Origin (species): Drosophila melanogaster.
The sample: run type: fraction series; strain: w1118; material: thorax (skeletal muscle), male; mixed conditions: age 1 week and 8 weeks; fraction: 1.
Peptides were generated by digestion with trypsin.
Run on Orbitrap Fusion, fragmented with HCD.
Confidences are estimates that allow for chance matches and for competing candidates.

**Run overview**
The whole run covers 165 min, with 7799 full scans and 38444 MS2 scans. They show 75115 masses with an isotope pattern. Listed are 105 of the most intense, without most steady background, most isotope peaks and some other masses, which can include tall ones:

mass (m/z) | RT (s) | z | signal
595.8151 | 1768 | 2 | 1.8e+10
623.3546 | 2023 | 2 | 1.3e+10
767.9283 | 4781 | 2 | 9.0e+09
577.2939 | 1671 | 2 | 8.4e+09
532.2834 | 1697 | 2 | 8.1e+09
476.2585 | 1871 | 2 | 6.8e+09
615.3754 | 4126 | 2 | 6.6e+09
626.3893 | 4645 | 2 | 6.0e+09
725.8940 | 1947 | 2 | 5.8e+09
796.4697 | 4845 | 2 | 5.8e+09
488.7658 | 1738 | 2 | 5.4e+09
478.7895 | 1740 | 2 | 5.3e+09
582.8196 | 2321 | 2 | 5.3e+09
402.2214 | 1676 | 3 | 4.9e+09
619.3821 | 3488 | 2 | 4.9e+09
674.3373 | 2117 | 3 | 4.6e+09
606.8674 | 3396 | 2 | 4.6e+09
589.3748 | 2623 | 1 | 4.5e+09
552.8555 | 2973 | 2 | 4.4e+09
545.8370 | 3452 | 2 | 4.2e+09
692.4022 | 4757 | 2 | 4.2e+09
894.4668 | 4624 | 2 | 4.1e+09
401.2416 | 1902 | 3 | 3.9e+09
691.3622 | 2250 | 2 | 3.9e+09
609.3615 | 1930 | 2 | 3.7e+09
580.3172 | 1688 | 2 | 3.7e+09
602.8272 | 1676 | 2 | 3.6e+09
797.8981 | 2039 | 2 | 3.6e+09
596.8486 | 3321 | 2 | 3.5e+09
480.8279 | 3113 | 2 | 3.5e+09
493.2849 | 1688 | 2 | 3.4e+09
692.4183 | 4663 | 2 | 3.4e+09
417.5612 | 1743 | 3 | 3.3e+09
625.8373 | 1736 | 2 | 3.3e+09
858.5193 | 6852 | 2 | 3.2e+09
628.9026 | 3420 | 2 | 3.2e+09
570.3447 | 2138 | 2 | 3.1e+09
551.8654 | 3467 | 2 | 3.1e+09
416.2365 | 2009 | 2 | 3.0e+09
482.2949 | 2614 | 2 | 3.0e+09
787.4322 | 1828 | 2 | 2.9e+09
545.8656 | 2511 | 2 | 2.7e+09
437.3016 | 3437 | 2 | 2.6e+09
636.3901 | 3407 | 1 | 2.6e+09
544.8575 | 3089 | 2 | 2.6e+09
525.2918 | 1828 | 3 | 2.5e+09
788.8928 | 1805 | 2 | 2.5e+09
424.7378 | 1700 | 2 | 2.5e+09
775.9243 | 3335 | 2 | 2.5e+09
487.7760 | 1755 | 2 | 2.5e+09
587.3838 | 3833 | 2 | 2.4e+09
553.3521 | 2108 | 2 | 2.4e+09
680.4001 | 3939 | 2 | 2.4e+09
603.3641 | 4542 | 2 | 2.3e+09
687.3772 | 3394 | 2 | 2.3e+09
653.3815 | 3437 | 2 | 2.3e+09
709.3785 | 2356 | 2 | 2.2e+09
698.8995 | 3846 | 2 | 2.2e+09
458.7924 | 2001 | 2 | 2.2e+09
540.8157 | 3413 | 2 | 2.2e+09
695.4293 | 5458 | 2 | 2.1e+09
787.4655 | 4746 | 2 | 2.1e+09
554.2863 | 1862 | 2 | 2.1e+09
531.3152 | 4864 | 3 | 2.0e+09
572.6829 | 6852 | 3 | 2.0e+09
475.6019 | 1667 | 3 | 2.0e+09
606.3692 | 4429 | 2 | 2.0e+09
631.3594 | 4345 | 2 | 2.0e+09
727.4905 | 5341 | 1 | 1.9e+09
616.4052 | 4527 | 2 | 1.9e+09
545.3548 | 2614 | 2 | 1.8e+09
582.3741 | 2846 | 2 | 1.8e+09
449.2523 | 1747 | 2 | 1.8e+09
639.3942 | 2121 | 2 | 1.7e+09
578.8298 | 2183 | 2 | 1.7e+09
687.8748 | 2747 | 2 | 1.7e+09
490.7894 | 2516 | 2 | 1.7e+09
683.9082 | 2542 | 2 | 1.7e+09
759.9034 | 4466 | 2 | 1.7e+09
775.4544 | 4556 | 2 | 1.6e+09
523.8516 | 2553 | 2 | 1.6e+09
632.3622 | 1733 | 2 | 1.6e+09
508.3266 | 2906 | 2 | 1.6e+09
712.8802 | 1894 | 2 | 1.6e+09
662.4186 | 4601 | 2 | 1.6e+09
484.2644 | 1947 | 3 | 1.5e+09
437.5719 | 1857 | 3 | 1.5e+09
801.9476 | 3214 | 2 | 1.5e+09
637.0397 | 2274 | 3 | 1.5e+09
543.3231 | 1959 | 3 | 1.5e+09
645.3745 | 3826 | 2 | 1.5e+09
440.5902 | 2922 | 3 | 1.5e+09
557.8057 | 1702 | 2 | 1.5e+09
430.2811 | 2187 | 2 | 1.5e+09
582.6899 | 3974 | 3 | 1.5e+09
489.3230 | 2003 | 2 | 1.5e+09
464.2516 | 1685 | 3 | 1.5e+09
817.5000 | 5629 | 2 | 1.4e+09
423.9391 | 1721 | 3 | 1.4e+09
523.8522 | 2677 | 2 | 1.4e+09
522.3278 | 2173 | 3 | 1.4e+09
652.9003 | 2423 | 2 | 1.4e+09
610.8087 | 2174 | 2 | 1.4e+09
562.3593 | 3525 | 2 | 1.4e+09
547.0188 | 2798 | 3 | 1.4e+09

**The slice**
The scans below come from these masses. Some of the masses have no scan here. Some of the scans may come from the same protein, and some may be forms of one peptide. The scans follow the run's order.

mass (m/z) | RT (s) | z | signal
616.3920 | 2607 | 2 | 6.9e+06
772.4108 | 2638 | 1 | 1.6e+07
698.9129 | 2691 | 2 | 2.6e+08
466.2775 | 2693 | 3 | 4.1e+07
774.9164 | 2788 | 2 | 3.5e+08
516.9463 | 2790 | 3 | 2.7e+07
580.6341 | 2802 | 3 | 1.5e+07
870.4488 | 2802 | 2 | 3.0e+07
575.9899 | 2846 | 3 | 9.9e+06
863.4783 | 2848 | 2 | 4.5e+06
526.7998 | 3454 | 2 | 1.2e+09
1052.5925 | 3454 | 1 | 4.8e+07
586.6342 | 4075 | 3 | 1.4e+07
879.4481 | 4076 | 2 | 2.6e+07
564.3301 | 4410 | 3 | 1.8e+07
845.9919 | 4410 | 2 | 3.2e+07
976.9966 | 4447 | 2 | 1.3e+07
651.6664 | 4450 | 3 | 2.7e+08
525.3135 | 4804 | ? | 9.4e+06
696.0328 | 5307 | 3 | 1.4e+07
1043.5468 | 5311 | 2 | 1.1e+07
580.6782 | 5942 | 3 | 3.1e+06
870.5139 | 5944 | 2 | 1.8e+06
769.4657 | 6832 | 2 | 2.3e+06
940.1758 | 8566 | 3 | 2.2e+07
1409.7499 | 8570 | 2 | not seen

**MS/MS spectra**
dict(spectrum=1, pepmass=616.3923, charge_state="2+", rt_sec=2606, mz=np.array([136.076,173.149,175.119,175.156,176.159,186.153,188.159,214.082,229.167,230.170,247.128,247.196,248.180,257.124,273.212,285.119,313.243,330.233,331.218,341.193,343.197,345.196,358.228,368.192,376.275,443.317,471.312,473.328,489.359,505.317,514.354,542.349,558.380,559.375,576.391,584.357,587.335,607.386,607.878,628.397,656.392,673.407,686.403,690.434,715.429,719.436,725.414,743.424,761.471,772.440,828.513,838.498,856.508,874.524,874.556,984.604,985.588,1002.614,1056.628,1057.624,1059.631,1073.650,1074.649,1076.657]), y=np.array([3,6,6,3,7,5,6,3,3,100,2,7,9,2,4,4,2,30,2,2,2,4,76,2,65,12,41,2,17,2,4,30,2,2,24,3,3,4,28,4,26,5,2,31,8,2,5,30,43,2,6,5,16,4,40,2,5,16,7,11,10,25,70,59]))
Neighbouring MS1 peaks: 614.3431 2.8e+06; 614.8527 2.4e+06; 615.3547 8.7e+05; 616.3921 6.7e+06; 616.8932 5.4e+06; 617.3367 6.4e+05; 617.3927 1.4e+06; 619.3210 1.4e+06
First choice: (+229.16)-QLANSIK(+229.16) [probable, 90%]; (+229.16)-QIANSLK(+229.16) [outside chance, 10%]
Source protein: Laminin subunit alpha (LanA, Q00174)
Peak labels for the first candidate: 230.170 tag ion; 330.233 a1+; 358.228 b1+; 376.275 y1+; 443.317 a2+; 471.312 b2+; 489.359 y2+; 514.354 a3+; 542.349 b3+; 558.380 y3-H2O+; 576.391 y3+; 607.386 p-H2O++; 607.878 p-NH3++; 628.397 a4+; 656.392 b4+; 673.407 y4-NH3+; 690.434 y4+; 715.429 a5+; 725.414 b5-H2O+; 743.424 b5+; 761.471 y5+; 828.513 a6+; 838.498 b6-H2O+; 856.508 b6+; 874.556 y6+

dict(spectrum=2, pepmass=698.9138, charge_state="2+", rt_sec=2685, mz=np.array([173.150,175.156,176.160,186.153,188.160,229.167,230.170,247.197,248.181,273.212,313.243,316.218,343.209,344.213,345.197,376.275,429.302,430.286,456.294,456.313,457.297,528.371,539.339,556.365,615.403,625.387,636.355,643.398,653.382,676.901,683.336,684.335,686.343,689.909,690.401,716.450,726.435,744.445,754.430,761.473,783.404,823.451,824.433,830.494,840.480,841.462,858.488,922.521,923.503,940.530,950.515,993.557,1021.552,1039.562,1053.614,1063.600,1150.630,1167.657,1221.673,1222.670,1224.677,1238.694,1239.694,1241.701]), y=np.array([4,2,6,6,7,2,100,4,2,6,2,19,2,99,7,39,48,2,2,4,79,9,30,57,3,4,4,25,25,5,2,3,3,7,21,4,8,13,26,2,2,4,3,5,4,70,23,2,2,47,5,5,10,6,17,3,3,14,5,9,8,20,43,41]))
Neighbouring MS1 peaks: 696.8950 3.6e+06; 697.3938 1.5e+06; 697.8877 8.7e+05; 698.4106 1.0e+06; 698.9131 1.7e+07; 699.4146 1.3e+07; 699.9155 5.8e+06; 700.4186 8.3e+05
First choice: (+229.16)-NIVSTNYK(+229.16) [secure, 99%]
Source protein: Laminin subunit alpha (LanA, Q00174)
Peak labels: 230.170 tag ion; 316.218 a1+; 344.213 b1+; 376.275 y1+; 429.302 a2+; 457.297 b2+; 528.371 a3+; 539.339 y2+; 556.365 b3+; 615.403 a4+; 625.387 b4-H2O+; 636.355 y3-NH3+; 643.398 b4+; 653.382 y3+; 689.909 p-H2O++; 690.401 p-NH3++; 716.450 a5+; 726.435 b5-H2O+; 744.445 b5+; 754.430 y4+; 823.451 y5-H2O+; 824.433 y5-NH3+; 830.494 a6+; 840.480 b6-H2O+; 841.462 y5+; 858.488 b6+; 922.521 y6-H2O+; 923.503 y6-NH3+; 940.530 y6+; 993.557 a7+; 1021.552 b7+; 1053.614 y7+

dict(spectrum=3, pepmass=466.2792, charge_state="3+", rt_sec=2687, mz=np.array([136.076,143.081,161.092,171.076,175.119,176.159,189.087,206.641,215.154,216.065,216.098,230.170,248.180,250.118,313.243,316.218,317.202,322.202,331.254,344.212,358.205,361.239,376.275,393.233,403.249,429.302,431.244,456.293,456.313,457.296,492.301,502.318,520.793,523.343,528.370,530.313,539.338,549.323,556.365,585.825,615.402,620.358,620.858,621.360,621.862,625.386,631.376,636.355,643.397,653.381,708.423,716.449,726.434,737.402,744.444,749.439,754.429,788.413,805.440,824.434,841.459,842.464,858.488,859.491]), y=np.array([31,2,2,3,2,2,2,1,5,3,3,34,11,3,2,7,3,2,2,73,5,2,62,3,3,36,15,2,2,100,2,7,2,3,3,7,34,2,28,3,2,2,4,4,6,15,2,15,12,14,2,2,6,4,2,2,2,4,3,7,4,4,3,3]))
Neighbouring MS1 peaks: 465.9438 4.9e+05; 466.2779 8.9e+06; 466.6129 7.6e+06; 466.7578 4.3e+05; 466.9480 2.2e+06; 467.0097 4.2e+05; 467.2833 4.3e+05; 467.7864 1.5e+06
Same neutral mass as scan 2, at another charge and at about the same time. Shared peaks include that scan's b4+, b5+, b6+, y1+, y2+, y3+, y4+ and y5+.
First choice: (+229.16)-NIVSTNYK(+229.16) [secure, 99%]
Source protein: Laminin subunit alpha (LanA, Q00174)
Peak labels: 136.076 Y immonium; 161.092 internal-ST-CO; 171.076 internal-ST-H2O; 189.087 internal-ST; 216.098 internal-TN; 230.170 tag ion; 316.218 a1+; 344.212 b1+; 376.275 y1+; 429.302 a2+; 457.296 b2+; 528.370 a3+; 539.338 y2+; 556.365 b3+; 615.402 a4+; 625.386 b4-H2O+; 636.355 y3-NH3+; 643.397 b4+; 653.381 y3+; 716.449 a5+; 726.434 b5-H2O+; 737.402 y4-NH3+; 744.444 b5+; 754.429 y4+; 824.434 y5-NH3+; 841.459 y5+; 842.464 y5+ 13C; 858.488 b6+; 859.491 b6+ 13C

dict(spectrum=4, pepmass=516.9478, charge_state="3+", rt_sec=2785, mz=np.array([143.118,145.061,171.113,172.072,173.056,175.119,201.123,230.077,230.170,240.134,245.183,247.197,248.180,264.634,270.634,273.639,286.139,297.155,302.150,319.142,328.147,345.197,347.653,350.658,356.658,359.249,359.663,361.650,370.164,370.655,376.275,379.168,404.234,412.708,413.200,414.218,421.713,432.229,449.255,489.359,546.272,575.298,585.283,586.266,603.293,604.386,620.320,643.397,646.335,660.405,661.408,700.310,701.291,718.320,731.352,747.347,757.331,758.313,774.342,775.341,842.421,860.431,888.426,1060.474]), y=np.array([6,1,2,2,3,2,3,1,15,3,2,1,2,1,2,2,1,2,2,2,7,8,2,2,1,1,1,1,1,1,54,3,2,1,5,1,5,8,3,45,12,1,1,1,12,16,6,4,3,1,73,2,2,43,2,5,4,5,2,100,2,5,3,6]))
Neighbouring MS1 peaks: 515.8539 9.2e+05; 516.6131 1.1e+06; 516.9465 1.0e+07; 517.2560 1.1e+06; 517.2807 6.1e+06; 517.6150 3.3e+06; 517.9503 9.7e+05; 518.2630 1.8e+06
First choice: (+229.16)-DSNGDGIGDLK(+229.16) [secure, 99%]
Source protein: alpha-glucosidase (CG14935, A9UND4)
Peak labels: 143.118 internal-GI-CO; 145.061 internal-GD-CO; 171.113 internal-GI; 172.072 internal-NG; 173.056 internal-GD; 230.077 internal-GDG; 230.170 tag ion; 245.183 y2++; 286.139 internal-DGI; 345.197 b1+; 359.249 y1-NH3+; 376.275 y1+; 404.234 a2+; 414.218 b2-H2O+; 432.229 b2+; 489.359 y2+; 546.272 b3+; 575.298 a4+; 585.283 b4-H2O+; 586.266 b4-NH3+; 603.293 b4+; 604.386 y3+; 643.397 y4-H2O+; 661.408 y4+; 700.310 b5-H2O+; 701.291 b5-NH3+; 718.320 b5+; 747.347 a6+; 757.331 b6-H2O+; 758.313 b6-NH3+; 775.341 b6+; 860.431 a7+; 888.426 b7+; 1060.474 b9+

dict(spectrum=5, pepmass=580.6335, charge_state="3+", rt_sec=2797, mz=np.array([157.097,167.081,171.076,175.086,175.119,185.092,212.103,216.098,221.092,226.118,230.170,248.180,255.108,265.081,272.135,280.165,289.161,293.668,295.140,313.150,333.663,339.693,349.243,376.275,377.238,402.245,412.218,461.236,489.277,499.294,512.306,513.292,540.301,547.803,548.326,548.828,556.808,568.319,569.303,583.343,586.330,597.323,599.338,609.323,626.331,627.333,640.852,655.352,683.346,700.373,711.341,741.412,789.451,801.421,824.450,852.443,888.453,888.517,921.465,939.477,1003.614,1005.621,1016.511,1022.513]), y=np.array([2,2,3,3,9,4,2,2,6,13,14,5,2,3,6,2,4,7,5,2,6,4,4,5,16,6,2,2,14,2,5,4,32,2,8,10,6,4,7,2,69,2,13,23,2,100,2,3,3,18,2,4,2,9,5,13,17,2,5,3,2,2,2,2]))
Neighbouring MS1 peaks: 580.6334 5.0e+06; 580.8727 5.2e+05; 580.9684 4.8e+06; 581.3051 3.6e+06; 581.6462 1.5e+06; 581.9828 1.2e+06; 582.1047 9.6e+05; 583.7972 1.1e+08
First choice: (+229.16)-FYSPQSTNPSINR [secure, 99%]
Source protein: Tequila, isoform G (teq, Q9VSU2)
Peak labels: 157.097 internal-SP-CO; 167.081 internal-SP-H2O; 175.119 y1+; 185.092 internal-SP; 212.103 internal-NP; 216.098 internal-QS; 226.118 internal-PQ; 230.170 tag ion; 272.135 y2-NH3+; 289.161 y2+; 293.668 y5++; 295.140 internal-SPQ-H2O; 313.150 internal-SPQ; 349.243 a1+; 377.238 b1+; 402.245 y3+; 412.218 internal-NPSI; 489.277 y4+; 512.306 a2+; 540.301 b2+; 568.319 y5-H2O+; 569.303 y5-NH3+; 586.330 y5+; 599.338 a3+; 609.323 b3-H2O+; 627.333 b3+; 683.346 y6-NH3+; 700.373 y6+; 801.421 y7+; 824.450 a5+; 852.443 b5+; 888.453 y8+; 921.465 b6-H2O+; 939.477 b6+; 1016.511 y9+; 1022.513 b7-H2O+

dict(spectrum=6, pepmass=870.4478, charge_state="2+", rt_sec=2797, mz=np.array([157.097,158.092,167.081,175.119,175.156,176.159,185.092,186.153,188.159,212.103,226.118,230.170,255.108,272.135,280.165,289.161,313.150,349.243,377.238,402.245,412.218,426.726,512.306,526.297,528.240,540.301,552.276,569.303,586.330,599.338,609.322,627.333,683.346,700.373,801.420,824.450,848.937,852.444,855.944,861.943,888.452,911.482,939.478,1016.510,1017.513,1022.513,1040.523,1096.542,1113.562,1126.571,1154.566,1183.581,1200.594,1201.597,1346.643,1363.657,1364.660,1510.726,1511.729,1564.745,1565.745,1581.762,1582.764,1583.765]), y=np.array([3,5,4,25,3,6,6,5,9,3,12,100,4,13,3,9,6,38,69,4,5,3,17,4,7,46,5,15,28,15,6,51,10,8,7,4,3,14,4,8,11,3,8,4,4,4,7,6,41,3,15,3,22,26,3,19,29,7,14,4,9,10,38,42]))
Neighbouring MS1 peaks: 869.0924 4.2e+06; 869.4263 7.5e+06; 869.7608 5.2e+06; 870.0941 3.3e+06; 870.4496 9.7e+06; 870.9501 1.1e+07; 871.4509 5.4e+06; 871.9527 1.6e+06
The same neutral mass as scan 5, at another charge and at about the same time. Recurring here: that scan's y1+, y2+, y3+, y5+, y6+, y7+, y8+ and y9+.
First choice: (+229.16)-FYSPQSTNPSINR [secure, 99%]
Source protein: Tequila, isoform G (teq, Q9VSU2)
Peak labels: 157.097 internal-SP-CO; 158.092 y1-NH3+; 167.081 internal-SP-H2O; 175.119 y1+; 185.092 internal-SP; 212.103 internal-NP; 226.118 internal-PQ; 230.170 tag ion; 272.135 y2-NH3+; 289.161 y2+; 313.150 internal-SPQ; 349.243 a1+; 377.238 b1+; 402.245 y3+; 412.218 internal-NPSI; 512.306 a2+; 528.240 internal-PQSTN; 540.301 b2+; 569.303 y5-NH3+; 586.330 y5+; 599.338 a3+; 609.322 b3-H2O+; 627.333 b3+; 683.346 y6-NH3+; 700.373 y6+; 801.420 y7+; 824.450 a5+; 852.444 b5+; 888.452 y8+; 911.482 a6+; 939.478 b6+; 1016.510 y9+; 1017.513 y9+ 13C; 1022.513 b7-H2O+; 1040.523 b7+; 1096.542 y10-NH3+; 1113.562 y10+; 1126.571 a8+; 1154.566 b8+; 1200.594 y11+; 1201.597 y11+ 13C; 1363.657 y12+; 1364.660 y12+ 13C

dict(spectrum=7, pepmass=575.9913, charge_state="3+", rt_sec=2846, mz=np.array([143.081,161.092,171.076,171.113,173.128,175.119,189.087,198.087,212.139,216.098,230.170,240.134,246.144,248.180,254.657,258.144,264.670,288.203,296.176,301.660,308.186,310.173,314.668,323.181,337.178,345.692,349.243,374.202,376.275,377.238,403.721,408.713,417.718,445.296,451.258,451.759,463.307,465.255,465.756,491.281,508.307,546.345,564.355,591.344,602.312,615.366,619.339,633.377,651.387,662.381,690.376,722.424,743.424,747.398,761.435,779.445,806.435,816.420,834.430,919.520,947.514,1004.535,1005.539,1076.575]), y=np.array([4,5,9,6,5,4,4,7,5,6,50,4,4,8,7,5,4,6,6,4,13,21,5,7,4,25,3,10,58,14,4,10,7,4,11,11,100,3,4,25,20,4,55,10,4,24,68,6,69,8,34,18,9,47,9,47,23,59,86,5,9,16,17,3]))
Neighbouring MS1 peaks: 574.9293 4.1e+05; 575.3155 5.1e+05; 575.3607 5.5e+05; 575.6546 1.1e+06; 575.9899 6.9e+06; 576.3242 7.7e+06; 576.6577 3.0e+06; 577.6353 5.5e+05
First choice: (+229.16)-FNQAGSLGASTSK(+229.16) [secure, 99%]
Source protein: Peroxisomal biogenesis factor 3 (Pex3, Q9VUL8)
Peak labels: 161.092 internal-ST-CO; 171.076 internal-ST-H2O; 171.113 internal-LG; 189.087 internal-ST; 198.087 internal-AGS-H2O; 216.098 internal-AGS; 230.170 tag ion; 240.134 internal-GSL-H2O; 258.144 internal-GSL; 349.243 a1+; 376.275 y1+; 377.238 b1+; 445.296 y2-H2O+; 463.307 y2+; 491.281 b2+; 546.345 y3-H2O+; 564.355 y3+; 591.344 a3+; 602.312 b3-NH3+; 619.339 b3+; 633.377 y4-H2O+; 651.387 y4+; 662.381 a4+; 690.376 b4+; 722.424 y5+; 747.398 b5+; 761.435 y6-H2O+; 779.445 y6+; 806.435 a6+; 816.420 b6-H2O+; 834.430 b6+; 919.520 a7+; 947.514 b7+; 1004.535 b8+; 1005.539 b8+ 13C

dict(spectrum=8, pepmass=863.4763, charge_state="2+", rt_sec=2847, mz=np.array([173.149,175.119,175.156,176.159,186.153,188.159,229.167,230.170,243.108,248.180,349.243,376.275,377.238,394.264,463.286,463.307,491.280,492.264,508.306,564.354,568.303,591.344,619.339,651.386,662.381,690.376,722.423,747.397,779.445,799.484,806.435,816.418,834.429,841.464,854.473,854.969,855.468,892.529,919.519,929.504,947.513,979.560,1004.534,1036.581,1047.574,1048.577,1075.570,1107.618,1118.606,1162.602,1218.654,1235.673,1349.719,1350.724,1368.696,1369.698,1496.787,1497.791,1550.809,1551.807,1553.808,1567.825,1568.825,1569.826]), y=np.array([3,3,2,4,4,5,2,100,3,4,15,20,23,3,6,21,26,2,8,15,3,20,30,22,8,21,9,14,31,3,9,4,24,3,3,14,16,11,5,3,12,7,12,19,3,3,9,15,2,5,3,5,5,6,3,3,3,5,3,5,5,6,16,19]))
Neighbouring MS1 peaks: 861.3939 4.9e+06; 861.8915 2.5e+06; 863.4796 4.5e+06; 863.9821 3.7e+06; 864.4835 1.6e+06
Same neutral mass as scan 7, at another charge and at about the same time. The peaks in common include scan 7's b7+, b8+, y1+, y2+, y3+, y4+, y5+ and y6+.
First choice: (+229.16)-FNQAGSLGASTSK(+229.16) [secure, 99%]
Source protein: Peroxisomal biogenesis factor 3 (Pex3, Q9VUL8)
Peak labels: 230.170 tag ion; 243.108 internal-NQ; 349.243 a1+; 376.275 y1+; 377.238 b1+; 463.286 a2+; 463.307 y2+; 491.280 b2+; 564.354 y3+; 591.344 a3+; 619.339 b3+; 651.386 y4+; 662.381 a4+; 690.376 b4+; 722.423 y5+; 747.397 b5+; 779.445 y6+; 806.435 a6+; 816.418 b6-H2O+; 834.429 b6+; 854.473 p-H2O++; 854.969 p-NH3++; 855.468 p-NH3++ 13C; 892.529 y7+; 919.519 a7+; 929.504 b7-H2O+; 947.513 b7+; 979.560 y8+; 1004.534 b8+; 1036.581 y9+; 1047.574 a9+; 1048.577 a9+ 13C; 1075.570 b9+; 1107.618 y10+; 1162.602 b10+; 1218.654 y11-NH3+; 1235.673 y11+; 1349.719 y12+; 1350.724 y12+ 13C

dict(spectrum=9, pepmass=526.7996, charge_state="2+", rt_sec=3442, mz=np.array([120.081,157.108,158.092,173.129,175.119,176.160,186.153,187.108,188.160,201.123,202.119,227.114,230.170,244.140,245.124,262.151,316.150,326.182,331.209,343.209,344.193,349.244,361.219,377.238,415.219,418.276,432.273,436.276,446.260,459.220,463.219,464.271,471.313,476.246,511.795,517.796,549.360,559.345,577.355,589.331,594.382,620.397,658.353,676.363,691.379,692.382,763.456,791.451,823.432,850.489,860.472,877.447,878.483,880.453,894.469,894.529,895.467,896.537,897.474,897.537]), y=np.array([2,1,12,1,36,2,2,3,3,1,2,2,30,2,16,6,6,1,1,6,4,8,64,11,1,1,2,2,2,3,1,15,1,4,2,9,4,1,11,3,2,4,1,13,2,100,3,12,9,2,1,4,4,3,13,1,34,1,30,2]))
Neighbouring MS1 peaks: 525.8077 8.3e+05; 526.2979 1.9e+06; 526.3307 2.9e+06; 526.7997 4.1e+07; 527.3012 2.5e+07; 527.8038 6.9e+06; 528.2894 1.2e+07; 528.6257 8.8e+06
First choice: (+229.16)-FSLDVSR [secure, 99%]
Source protein: Glutamate dehydrogenase, mitochondrial (Gdh, P54385)
Peak labels: 120.081 F immonium; 157.108 y1-H2O+; 158.092 y1-NH3+; 173.129 internal-SL-CO; 175.119 y1+; 187.108 internal-VS; 201.123 internal-SL; 230.170 tag ion; 244.140 y2-H2O+; 245.124 y2-NH3+; 262.151 y2+; 316.150 internal-SLD; 343.209 y3-H2O+; 344.193 y3-NH3+; 349.244 a1+; 361.219 y3+; 377.238 b1+; 415.219 internal-SLDV; 436.276 a2+; 446.260 b2-H2O+; 459.220 y4-NH3+; 464.271 b2+; 476.246 y4+; 517.796 p-H2O++; 549.360 a3+; 559.345 b3-H2O+; 577.355 b3+; 589.331 y5+; 658.353 y6-H2O+; 676.363 y6+; 692.382 b4+; 763.456 a5+; 791.451 b5+; 850.489 a6+; 860.472 b6-H2O+; 878.483 b6+

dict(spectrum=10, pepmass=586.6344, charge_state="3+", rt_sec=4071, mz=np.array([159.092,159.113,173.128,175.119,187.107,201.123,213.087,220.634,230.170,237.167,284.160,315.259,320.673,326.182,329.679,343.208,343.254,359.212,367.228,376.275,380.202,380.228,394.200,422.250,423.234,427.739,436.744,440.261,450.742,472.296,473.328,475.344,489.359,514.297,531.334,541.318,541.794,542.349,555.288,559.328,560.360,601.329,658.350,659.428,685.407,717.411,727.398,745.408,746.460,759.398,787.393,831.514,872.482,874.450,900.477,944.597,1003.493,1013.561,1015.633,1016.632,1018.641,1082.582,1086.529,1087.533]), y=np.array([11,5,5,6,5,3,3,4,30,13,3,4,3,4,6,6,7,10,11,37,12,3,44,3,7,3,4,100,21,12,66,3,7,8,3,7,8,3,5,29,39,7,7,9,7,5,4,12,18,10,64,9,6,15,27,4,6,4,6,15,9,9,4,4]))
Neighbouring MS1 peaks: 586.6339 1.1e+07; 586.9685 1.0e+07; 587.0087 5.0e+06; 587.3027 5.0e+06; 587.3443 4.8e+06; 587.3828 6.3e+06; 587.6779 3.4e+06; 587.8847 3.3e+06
First choice: (+229.16)-ELSWEETVDPPAR [secure, 99%]
Source protein: alpha-glucosidase (CG14935, A9UND4)
Peak labels: 159.092 W immonium; 175.119 y1+; 220.634 y4++; 230.170 tag ion; 326.182 y3-NH3+; 343.208 y3+; 359.212 b1+; 422.250 y4-H2O+; 423.234 y4-NH3+; 440.261 y4+; 472.296 b2+; 531.334 a3+; 541.318 b3-H2O+; 555.288 y5+; 559.328 b3+; 717.411 a4+; 727.398 b4-H2O+; 745.408 b4+; 874.450 b5+; 1003.493 b6+; 1086.529 b7-H2O+; 1087.533 b7-H2O+ 13C
Further peaks fit a co-eluting peptide: (+229.16)-HFSGELLSVSPK(+229.16) (3+, m/z 587.01): 376.275 y1+; 473.328 y2+; 514.297 b2+; 560.360 y3+; 601.329 b3+; 658.350 b4+; 659.428 y4+; 746.460 y5+; 787.393 b5+; 900.477 b6+; 1013.561 b7+

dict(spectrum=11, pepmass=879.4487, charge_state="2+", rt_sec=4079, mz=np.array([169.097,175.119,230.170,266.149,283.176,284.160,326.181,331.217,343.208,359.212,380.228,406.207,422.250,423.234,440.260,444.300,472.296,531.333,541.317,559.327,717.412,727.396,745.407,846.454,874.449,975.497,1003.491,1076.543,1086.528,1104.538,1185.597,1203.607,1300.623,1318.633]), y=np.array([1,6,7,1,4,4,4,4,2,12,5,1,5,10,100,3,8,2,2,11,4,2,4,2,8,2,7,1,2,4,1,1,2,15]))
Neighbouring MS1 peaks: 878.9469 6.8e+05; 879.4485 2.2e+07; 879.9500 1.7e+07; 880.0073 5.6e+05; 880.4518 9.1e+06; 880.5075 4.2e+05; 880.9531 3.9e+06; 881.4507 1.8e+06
The same neutral mass as scan 10, at another charge and at about the same time. Shared peaks include that scan's b2+, b3+, b4+, b5+, b6+, y1+, y3+ and y4+.
First choice: (+229.16)-ELSWEETVDPPAR [secure, 99%]
Source protein: alpha-glucosidase (CG14935, A9UND4)
Peak labels: 169.097 internal-PA; 175.119 y1+; 230.170 tag ion; 266.149 internal-PPA; 326.181 y3-NH3+; 331.217 a1+; 343.208 y3+; 359.212 b1+; 422.250 y4-H2O+; 423.234 y4-NH3+; 440.260 y4+; 444.300 a2+; 472.296 b2+; 531.333 a3+; 541.317 b3-H2O+; 559.327 b3+; 717.412 a4+; 727.396 b4-H2O+; 745.407 b4+; 846.454 a5+; 874.449 b5+; 975.497 a6+; 1003.491 b6+; 1076.543 a7+; 1086.528 b7-H2O+; 1104.538 b7+; 1185.597 b8-H2O+; 1203.607 b8+; 1300.623 b9-H2O+; 1318.633 b9+

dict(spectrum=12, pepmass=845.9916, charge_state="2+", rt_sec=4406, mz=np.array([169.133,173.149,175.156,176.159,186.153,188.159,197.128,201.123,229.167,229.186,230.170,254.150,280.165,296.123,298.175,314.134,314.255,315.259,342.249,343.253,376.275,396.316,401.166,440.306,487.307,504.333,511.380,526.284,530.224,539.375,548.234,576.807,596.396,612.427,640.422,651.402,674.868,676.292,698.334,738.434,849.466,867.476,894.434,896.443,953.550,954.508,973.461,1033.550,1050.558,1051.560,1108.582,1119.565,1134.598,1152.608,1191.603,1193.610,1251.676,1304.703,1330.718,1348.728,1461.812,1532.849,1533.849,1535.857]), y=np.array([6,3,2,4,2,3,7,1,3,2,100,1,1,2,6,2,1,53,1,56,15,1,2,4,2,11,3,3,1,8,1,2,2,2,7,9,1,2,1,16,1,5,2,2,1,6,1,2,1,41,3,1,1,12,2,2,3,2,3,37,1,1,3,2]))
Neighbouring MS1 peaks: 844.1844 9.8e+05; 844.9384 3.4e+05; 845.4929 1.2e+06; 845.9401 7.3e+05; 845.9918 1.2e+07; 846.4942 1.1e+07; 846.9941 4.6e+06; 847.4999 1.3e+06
First choice: (+229.16)-IPVTPSESFQK(+229.16) [secure, 99%]
Source protein: Glutamate dehydrogenase, mitochondrial (Gdh, P54385)
Peak labels: 169.133 internal-PV-CO; 197.128 internal-PV; 201.123 internal-VT; 230.170 tag ion; 280.165 internal-PVT-H2O; 296.123 internal-PSE-H2O; 298.175 internal-PVT; 314.134 internal-PSE; 315.259 a1+; 343.253 b1+; 376.275 y1+; 401.166 internal-PSES; 440.306 b2+; 487.307 y2-NH3+; 504.333 y2+; 511.380 a3+; 526.284 y7++; 539.375 b3+; 548.234 internal-PSESF; 576.807 y8++; 612.427 a4+; 640.422 b4+; 651.402 y3+; 674.868 y10++; 676.292 internal-PSESFQ; 738.434 y4+; 849.466 y5-H2O+; 867.476 y5+; 953.550 b7+; 954.508 y6+; 1033.550 y7-H2O+; 1051.560 y7+; 1134.598 y8-H2O+; 1152.608 y8+; 1251.676 y9+; 1330.718 y10-H2O+; 1348.728 y10+

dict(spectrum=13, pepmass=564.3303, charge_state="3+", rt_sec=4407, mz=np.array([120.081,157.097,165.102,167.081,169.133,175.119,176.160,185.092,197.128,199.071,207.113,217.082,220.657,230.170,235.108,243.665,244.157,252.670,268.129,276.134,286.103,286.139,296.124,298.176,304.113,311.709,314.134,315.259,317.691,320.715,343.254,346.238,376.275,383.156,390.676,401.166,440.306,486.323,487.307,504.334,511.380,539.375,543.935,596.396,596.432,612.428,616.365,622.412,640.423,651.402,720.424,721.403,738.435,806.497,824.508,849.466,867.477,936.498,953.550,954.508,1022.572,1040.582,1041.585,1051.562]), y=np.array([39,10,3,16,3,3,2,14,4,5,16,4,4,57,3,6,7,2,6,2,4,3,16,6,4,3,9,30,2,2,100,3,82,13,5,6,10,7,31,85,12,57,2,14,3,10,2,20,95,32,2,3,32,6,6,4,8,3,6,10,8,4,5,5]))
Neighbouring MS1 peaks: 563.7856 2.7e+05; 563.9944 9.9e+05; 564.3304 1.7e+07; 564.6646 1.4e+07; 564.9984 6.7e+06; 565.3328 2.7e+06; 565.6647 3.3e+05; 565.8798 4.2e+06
The same neutral mass as scan 12, at another charge and at about the same time. The peaks in common include that scan's b7+, y1+, y2+, y3+, y4+, y5+, y6+ and y7+.
First choice: (+229.16)-IPVTPSESFQK(+229.16) [secure, 99%]
Source protein: Glutamate dehydrogenase, mitochondrial (Gdh, P54385)
Peak labels: 120.081 F immonium; 157.097 internal-PS-CO; 167.081 internal-PS-H2O; 169.133 internal-PV-CO; 185.092 internal-PS; 197.128 internal-PV; 199.071 internal-SE-H2O; 207.113 internal-SF-CO; 217.082 internal-SE; 230.170 tag ion; 235.108 internal-SF; 244.157 y2-NH3++; 252.670 y2++; 268.129 internal-TPS-H2O; 276.134 internal-FQ; 286.103 internal-SES-H2O; 286.139 internal-TPS; 296.124 internal-PSE-H2O; 298.176 internal-PVT; 304.113 internal-SES; 314.134 internal-PSE; 315.259 a1+; 317.691 y3-NH3++; 343.254 b1+; 376.275 y1+; 401.166 internal-PSES; 440.306 b2+; 486.323 y2-H2O+; 487.307 y2-NH3+; 504.334 y2+; 511.380 a3+; 539.375 b3+; 612.428 a4+; 622.412 b4-H2O+; 640.423 b4+; 651.402 y3+; 720.424 y4-H2O+; 721.403 y4-NH3+; 738.435 y4+; 806.497 b6-H2O+; 824.508 b6+; 849.466 y5-H2O+; 867.477 y5+; 936.498 y6-H2O+; 953.550 b7+; 954.508 y6+; 1022.572 b8-H2O+; 1040.582 b8+; 1041.585 b8+ 13C; 1051.562 y7+

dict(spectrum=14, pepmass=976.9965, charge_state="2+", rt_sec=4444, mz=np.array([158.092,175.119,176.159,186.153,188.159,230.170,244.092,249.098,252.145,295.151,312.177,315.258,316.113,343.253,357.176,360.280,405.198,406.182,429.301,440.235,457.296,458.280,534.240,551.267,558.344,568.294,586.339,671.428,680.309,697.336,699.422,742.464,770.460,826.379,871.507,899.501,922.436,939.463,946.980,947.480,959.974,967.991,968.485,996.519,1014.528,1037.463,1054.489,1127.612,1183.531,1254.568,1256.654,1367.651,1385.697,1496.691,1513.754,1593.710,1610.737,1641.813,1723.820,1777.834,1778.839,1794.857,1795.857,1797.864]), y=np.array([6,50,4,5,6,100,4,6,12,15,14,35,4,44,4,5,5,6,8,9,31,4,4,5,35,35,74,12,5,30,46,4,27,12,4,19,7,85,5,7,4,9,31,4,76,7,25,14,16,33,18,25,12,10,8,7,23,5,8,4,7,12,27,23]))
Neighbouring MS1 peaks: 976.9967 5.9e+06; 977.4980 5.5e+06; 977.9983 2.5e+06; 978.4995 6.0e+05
First choice: (+229.16)-LNELAEDIEEQQHR [secure, 99%]
Source protein: Laminin subunit alpha (LanA, Q00174)
Peak labels: 158.092 y1-NH3+; 175.119 y1+; 230.170 tag ion; 244.092 internal-NE; 295.151 y2-NH3+; 312.177 y2+; 315.258 a1+; 316.113 internal-AED; 343.253 b1+; 357.176 internal-NEL; 429.301 a2+; 440.235 y3+; 457.296 b2+; 551.267 y4-NH3+; 558.344 a3+; 568.294 y4+; 586.339 b3+; 671.428 a4+; 680.309 y5-NH3+; 697.336 y5+; 699.422 b4+; 742.464 a5+; 770.460 b5+; 826.379 y6+; 871.507 a6+; 899.501 b6+; 922.436 y7-NH3+; 939.463 y7+; 967.991 p-H2O++; 968.485 p-NH3++; 996.519 b7-H2O+; 1014.528 b7+; 1037.463 y8-NH3+; 1054.489 y8+; 1127.612 b8+; 1183.531 y9+; 1254.568 y10+; 1256.654 b9+; 1367.651 y11+; 1385.697 b10+; 1496.691 y12+; 1513.754 b11+; 1593.710 y13-NH3+; 1610.737 y13+; 1641.813 b12+

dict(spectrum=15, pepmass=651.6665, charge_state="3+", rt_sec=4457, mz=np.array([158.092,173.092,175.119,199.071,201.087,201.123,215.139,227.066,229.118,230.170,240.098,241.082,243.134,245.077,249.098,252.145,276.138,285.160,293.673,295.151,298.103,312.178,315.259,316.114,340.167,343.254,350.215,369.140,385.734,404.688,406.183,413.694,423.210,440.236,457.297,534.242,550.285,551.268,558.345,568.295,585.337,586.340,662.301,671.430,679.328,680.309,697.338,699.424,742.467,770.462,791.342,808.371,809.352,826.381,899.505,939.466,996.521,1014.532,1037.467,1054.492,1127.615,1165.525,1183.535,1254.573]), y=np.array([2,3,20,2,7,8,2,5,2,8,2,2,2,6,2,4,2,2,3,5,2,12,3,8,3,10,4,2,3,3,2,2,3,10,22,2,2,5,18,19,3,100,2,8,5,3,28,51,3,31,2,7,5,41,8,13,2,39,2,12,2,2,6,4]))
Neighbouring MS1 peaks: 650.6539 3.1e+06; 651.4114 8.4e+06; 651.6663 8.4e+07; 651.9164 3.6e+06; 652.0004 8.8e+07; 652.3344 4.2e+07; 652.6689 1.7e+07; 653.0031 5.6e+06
The same neutral mass as scan 14, at another charge and at about the same time. Shared peaks include that scan's y3+, y4+, y5+, y6+, y7+, y8+, y9+ and y10+.
First choice: (+229.16)-LNELAEDIEEQQHR [secure, 99%]
Source protein: Laminin subunit alpha (LanA, Q00174)
Peak labels: 158.092 y1-NH3+; 173.092 internal-AE-CO; 175.119 y1+; 201.087 internal-AE; 201.123 internal-DI-CO; 215.139 internal-EL-CO; 227.066 internal-ED-H2O; 229.118 internal-DI; 230.170 tag ion; 243.134 internal-EL; 245.077 internal-ED; 276.138 y4-NH3++; 295.151 y2-NH3+; 298.103 internal-AED-H2O; 312.178 y2+; 315.259 a1+; 316.114 internal-AED; 340.167 y5-H2O++; 343.254 b1+; 404.688 y6-H2O++; 413.694 y6++; 423.210 y3-NH3+; 440.236 y3+; 457.297 b2+; 550.285 y4-H2O+; 551.268 y4-NH3+; 558.345 a3+; 568.295 y4+; 586.340 b3+; 671.430 a4+; 679.328 y5-H2O+; 680.309 y5-NH3+; 697.338 y5+; 699.424 b4+; 742.467 a5+; 770.462 b5+; 808.371 y6-H2O+; 809.352 y6-NH3+; 826.381 y6+; 899.505 b6+; 939.466 y7+; 996.521 b7-H2O+; 1014.532 b7+; 1037.467 y8-NH3+; 1054.492 y8+; 1127.615 b8+; 1165.525 y9-H2O+; 1183.535 y9+; 1254.573 y10+

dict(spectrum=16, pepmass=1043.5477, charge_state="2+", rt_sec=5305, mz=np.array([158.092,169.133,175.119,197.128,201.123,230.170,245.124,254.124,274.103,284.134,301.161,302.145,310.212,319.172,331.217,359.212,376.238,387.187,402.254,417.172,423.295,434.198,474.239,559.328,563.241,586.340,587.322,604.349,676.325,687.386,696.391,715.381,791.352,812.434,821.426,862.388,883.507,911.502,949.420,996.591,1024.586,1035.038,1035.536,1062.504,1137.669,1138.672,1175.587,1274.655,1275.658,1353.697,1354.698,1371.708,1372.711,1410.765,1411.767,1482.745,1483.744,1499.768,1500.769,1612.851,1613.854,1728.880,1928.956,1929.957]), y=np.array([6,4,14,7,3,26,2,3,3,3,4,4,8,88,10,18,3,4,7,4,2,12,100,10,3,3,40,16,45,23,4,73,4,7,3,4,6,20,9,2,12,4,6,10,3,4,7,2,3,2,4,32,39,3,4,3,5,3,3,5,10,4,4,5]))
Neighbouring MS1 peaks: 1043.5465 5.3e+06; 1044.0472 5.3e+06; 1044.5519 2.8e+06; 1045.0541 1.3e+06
First choice: (+229.16)-EDLQPVIISADIEDGSR [secure, 99%]
Source protein: Laminin subunit alpha (LanA, Q00174)
Peak labels: 158.092 y1-NH3+; 169.133 internal-PV-CO; 175.119 y1+; 197.128 internal-PV; 201.123 internal-IS; 230.170 tag ion; 245.124 y2-NH3+; 274.103 internal-SAD; 301.161 y3-H2O+; 302.145 y3-NH3+; 310.212 internal-PVI; 319.172 y3+; 331.217 a1+; 359.212 b1+; 387.187 internal-ISAD; 417.172 y4-NH3+; 423.295 internal-PVII; 434.198 y4+; 474.239 b2+; 559.328 a3+; 563.241 y5+; 587.322 b3+; 676.325 y6+; 687.386 a4+; 715.381 b4+; 791.352 y7+; 812.434 b5+; 862.388 y8+; 883.507 a6+; 911.502 b6+; 949.420 y9+; 996.591 a7+; 1024.586 b7+; 1035.038 p-NH3++; 1035.536 p-NH3++ 13C; 1062.504 y10+; 1137.669 b8+; 1138.672 b8+ 13C; 1175.587 y11+; 1274.655 y12+; 1275.658 y12+ 13C; 1353.697 y13-H2O+; 1371.708 y13+; 1372.711 y13+ 13C; 1410.765 b11+; 1411.767 b11+ 13C; 1482.745 y14-NH3+; 1483.744 y14-NH3+ 13C; 1499.768 y14+; 1500.769 y14+ 13C; 1612.851 y15+

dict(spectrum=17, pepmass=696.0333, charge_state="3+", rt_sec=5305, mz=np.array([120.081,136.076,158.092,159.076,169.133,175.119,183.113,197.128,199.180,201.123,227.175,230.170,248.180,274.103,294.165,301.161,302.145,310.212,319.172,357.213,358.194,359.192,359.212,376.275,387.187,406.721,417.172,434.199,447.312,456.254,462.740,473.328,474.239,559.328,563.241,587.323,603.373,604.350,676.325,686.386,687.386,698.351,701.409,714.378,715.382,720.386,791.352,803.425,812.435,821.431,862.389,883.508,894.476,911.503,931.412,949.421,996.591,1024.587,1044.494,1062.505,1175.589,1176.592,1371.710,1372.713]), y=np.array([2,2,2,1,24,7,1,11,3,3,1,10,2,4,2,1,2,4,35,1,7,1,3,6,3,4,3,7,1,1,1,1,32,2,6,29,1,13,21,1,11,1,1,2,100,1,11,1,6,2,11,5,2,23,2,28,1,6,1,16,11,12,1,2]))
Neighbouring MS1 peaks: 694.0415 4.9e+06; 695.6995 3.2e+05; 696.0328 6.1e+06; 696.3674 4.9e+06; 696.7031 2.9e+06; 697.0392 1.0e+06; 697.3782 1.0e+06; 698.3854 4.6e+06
The same neutral mass as scan 16, at another charge and at about the same time. Shared peaks include scan 16's y5+, y6+, y7+, y8+, y9+, y10+, y11+ and y13+.
First choice: (+229.16)-EDLQPVIISADIEDGSR [secure, 99%]
Source protein: Laminin subunit alpha (LanA, Q00174)
Peak labels: 158.092 y1-NH3+; 159.076 internal-SA; 169.133 internal-PV-CO; 175.119 y1+; 183.113 internal-IS-H2O; 197.128 internal-PV; 199.180 internal-II-CO; 201.123 internal-IS; 227.175 internal-II; 230.170 tag ion; 274.103 internal-SAD; 301.161 y3-H2O+; 302.145 y3-NH3+; 310.212 internal-PVI; 319.172 y3+; 359.212 b1+; 387.187 internal-ISAD; 417.172 y4-NH3+; 434.199 y4+; 474.239 b2+; 559.328 a3+; 563.241 y5+; 587.323 b3+; 676.325 y6+; 687.386 a4+; 698.351 b4-NH3+; 715.382 b4+; 791.352 y7+; 812.435 b5+; 862.389 y8+; 883.508 a6+; 894.476 b6-NH3+; 911.503 b6+; 931.412 y9-H2O+; 949.421 y9+; 996.591 a7+; 1024.587 b7+; 1044.494 y10-H2O+; 1062.505 y10+; 1175.589 y11+; 1176.592 y11+ 13C; 1371.710 y13+; 1372.713 y13+ 13C

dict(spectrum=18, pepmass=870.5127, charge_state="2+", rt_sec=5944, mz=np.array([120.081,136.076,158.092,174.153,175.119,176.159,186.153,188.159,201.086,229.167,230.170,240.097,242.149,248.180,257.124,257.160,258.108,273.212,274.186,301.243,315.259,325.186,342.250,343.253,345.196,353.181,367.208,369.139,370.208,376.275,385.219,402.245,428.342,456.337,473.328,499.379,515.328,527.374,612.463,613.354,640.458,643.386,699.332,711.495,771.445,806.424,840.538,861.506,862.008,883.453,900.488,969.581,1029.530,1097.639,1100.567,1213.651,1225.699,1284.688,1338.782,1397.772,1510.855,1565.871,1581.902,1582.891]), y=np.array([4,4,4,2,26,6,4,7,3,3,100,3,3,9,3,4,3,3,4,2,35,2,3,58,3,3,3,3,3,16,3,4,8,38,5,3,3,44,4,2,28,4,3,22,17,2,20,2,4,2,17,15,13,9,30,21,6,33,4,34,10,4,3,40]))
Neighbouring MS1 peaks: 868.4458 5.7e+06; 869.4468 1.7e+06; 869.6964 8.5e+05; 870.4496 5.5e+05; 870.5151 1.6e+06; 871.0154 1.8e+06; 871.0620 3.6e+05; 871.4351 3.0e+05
First choice: (+229.16)-LLALAEEQQLQVR [secure, 99%]
Source protein: arginine kinase (Argk3, Q9VF23)
Peak labels: 158.092 y1-NH3+; 175.119 y1+; 201.086 internal-AE; 230.170 tag ion; 240.097 internal-EQ-H2O; 242.149 internal-QL; 257.124 internal-QQ; 257.160 y2-NH3+; 258.108 internal-EQ; 274.186 y2+; 315.259 a1+; 343.253 b1+; 370.208 internal-QQL; 385.219 y3-NH3+; 402.245 y3+; 428.342 a2+; 456.337 b2+; 499.379 a3+; 515.328 y4+; 527.374 b3+; 612.463 a4+; 640.458 b4+; 643.386 y5+; 711.495 b5+; 771.445 y6+; 840.538 b6+; 861.506 p-H2O++; 862.008 p-H2O++ 13C; 883.453 y7-NH3+; 900.488 y7+; 969.581 b7+; 1029.530 y8+; 1097.639 b8+; 1100.567 y9+; 1213.651 y10+; 1225.699 b9+; 1284.688 y11+; 1338.782 b10+; 1397.772 y12+

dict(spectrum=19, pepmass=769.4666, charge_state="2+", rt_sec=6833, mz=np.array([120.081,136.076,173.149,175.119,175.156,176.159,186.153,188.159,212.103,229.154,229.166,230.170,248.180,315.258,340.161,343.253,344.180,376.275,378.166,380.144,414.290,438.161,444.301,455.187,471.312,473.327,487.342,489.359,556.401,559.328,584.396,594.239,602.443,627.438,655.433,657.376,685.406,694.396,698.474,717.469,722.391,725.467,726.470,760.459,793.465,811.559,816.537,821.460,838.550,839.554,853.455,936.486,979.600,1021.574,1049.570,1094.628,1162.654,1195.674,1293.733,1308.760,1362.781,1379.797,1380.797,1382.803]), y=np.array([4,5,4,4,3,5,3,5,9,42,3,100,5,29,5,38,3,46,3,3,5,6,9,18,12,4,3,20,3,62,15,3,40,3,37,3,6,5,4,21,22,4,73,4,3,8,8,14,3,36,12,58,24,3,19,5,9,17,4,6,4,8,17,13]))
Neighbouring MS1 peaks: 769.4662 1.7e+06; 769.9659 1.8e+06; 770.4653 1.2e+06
First choice: (+229.16)-ITDYVDLLK(+229.16) [secure, 99%]
Source protein: Alphabet, isoform E (alph, Q961C5)
Peak labels: 136.076 Y immonium; 230.170 tag ion; 315.258 a1+; 343.253 b1+; 376.275 y1+; 378.166 internal-DYV; 380.144 internal-TDY; 444.301 b2+; 489.359 y2+; 559.328 b3+; 602.443 y3+; 694.396 a4+; 717.469 y4+; 722.391 b4+; 760.459 p-H2O++; 793.465 a5+; 816.537 y5+; 821.460 b5+; 936.486 b6+; 979.600 y6+; 1021.574 a7+; 1049.570 b7+; 1094.628 y7+; 1162.654 b8+; 1195.674 y8+

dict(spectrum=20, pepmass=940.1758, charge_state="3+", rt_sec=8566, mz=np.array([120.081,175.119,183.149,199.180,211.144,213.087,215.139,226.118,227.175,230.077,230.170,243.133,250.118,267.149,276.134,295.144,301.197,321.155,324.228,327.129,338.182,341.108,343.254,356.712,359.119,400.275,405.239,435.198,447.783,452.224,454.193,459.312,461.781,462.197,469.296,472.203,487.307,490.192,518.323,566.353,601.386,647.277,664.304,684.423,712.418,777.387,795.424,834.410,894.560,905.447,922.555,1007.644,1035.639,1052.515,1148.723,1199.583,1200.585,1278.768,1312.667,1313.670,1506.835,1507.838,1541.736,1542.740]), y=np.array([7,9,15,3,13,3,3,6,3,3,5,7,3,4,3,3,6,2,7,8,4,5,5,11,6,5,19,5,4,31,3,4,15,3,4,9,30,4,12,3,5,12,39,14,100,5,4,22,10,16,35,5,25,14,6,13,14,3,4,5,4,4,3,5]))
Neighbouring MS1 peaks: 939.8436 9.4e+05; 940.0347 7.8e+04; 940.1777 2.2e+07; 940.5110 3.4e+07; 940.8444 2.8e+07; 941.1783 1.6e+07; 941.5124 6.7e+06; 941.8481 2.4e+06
First choice: (+229.16)-LGSPQPLILEGGDIFFAGLPDNYR [probable, 90%]
Source protein: Laminin subunit alpha (LanA, Q00174)
Peak labels: 120.081 F immonium; 175.119 y1+; 183.149 internal-PL-CO; 199.180 internal-LI-CO; 211.144 internal-PL; 213.087 internal-PD; 215.139 internal-LE-CO; 226.118 internal-PQ; 227.175 internal-LI; 230.077 internal-DN; 230.170 tag ion; 243.133 internal-LE; 267.149 internal-FF-CO; 276.134 internal-FAG; 295.144 internal-FF; 321.155 y2-NH3+; 324.228 internal-PLI; 327.129 internal-PDN; 338.182 y2+; 343.254 b1+; 359.119 internal-EGGD; 400.275 b2+; 435.198 y3-NH3+; 452.224 y3+; 459.312 a3+; 469.296 b3-H2O+; 487.307 b3+; 490.192 internal-PDNY; 566.353 b4-H2O+; 647.277 y5-NH3+; 664.304 y5+; 684.423 a5+; 712.418 b5+; 777.387 y6+; 834.410 y7+; 894.560 a7+; 905.447 y8+; 922.555 b7+; 1007.644 a8+; 1035.639 b8+; 1052.515 y9+; 1148.723 b9+; 1199.583 y10+; 1200.585 y10+ 13C; 1312.667 y11+; 1313.670 y11+ 13C; 1506.835 b13+; 1507.838 b13+ 13C; 1541.736 y14+; 1542.740 y14+ 13C

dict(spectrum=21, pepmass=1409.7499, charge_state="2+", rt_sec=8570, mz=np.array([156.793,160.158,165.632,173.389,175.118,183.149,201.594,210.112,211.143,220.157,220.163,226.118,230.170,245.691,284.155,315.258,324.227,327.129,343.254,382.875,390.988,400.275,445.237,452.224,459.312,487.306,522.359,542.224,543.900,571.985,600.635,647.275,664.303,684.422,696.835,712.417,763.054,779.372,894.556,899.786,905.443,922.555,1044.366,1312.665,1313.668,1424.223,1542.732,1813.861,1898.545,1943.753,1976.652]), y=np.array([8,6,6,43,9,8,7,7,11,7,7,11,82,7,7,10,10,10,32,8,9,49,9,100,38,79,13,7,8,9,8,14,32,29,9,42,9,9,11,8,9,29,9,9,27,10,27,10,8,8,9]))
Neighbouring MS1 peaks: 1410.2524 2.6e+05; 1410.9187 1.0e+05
Same neutral mass as scan 20, at another charge and at about the same time. Recurring here: scan 20's b3+, b5+, b7+, y1+, y3+, y5+, y8+ and y11+.
First choice: (+229.16)-LGSPQPLILEGGDIFFAGLPDNYR [probable, 90%]
Source protein: Laminin subunit alpha (LanA, Q00174)
Peak labels: 175.118 y1+; 183.149 internal-PL-CO; 211.143 internal-PL; 226.118 internal-PQ; 230.170 tag ion; 315.258 a1+; 324.227 internal-PLI; 327.129 internal-PDN; 343.254 b1+; 400.275 b2+; 452.224 y3+; 459.312 a3+; 487.306 b3+; 647.275 y5-NH3+; 664.303 y5+; 684.422 a5+; 712.417 b5+; 894.556 a7+; 905.443 y8+; 922.555 b7+; 1312.665 y11+

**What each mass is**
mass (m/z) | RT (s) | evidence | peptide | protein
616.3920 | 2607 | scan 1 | (+229.16)-QLANSIK(+229.16) | LanA
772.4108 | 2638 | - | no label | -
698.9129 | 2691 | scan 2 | (+229.16)-NIVSTNYK(+229.16) | LanA
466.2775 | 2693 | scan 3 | (+229.16)-NIVSTNYK(+229.16) | LanA
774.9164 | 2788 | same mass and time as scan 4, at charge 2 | (+229.16)-DSNGDGIGDLK(+229.16) | alpha-glucosidase (A9UND4)
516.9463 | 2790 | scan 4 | (+229.16)-DSNGDGIGDLK(+229.16) | alpha-glucosidase (A9UND4)
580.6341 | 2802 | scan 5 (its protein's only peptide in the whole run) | (+229.16)-FYSPQSTNPSINR | teq (rests on one peptide)
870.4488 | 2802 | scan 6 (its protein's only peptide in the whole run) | (+229.16)-FYSPQSTNPSINR | teq (rests on one peptide)
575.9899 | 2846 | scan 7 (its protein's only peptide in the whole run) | (+229.16)-FNQAGSLGASTSK(+229.16) | Pex3 (rests on one peptide)
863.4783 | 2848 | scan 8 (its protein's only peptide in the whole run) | (+229.16)-FNQAGSLGASTSK(+229.16) | Pex3 (rests on one peptide)
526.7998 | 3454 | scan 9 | (+229.16)-FSLDVSR | Gdh
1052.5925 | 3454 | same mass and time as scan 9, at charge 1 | (+229.16)-FSLDVSR | Gdh
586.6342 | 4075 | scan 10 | (+229.16)-ELSWEETVDPPAR | alpha-glucosidase (A9UND4)
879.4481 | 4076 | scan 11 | (+229.16)-ELSWEETVDPPAR | alpha-glucosidase (A9UND4)
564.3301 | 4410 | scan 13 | (+229.16)-IPVTPSESFQK(+229.16) | Gdh
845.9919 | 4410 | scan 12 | (+229.16)-IPVTPSESFQK(+229.16) | Gdh
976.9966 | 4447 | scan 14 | (+229.16)-LNELAEDIEEQQHR | LanA
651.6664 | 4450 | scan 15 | (+229.16)-LNELAEDIEEQQHR | LanA
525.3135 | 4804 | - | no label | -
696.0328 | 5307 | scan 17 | (+229.16)-EDLQPVIISADIEDGSR | LanA
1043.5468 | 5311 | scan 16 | (+229.16)-EDLQPVIISADIEDGSR | LanA
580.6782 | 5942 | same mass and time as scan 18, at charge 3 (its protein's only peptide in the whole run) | (+229.16)-LLALAEEQQLQVR | Argk3 (rests on one peptide)
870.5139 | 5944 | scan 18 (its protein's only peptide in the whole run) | (+229.16)-LLALAEEQQLQVR | Argk3 (rests on one peptide)
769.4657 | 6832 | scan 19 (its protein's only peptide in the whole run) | (+229.16)-ITDYVDLLK(+229.16) | alph (rests on one peptide)
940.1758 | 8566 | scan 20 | (+229.16)-LGSPQPLILEGGDIFFAGLPDNYR | LanA
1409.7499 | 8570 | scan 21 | (+229.16)-LGSPQPLILEGGDIFFAGLPDNYR | LanA

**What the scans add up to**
- Scans 1, 2, 3, 14, 15, 16, 17, 20 and 21: 5 peptides of Laminin subunit alpha (LanA, Q00174). These scans cover residues 1124-1140, 2629-2642, 2666-2672, 3158-3181 and 3601-3608 of its 3712 residues.
- Scans 4, 10 and 11: 2 peptides of alpha-glucosidase (CG14935, A9UND4). These scans cover residues 50-60 and 410-422 of its 583 residues.
- Scans 9, 12 and 13: 2 peptides of Glutamate dehydrogenase, mitochondrial (Gdh, P54385). These scans cover residues 143-149 and 490-500 of its 562 residues.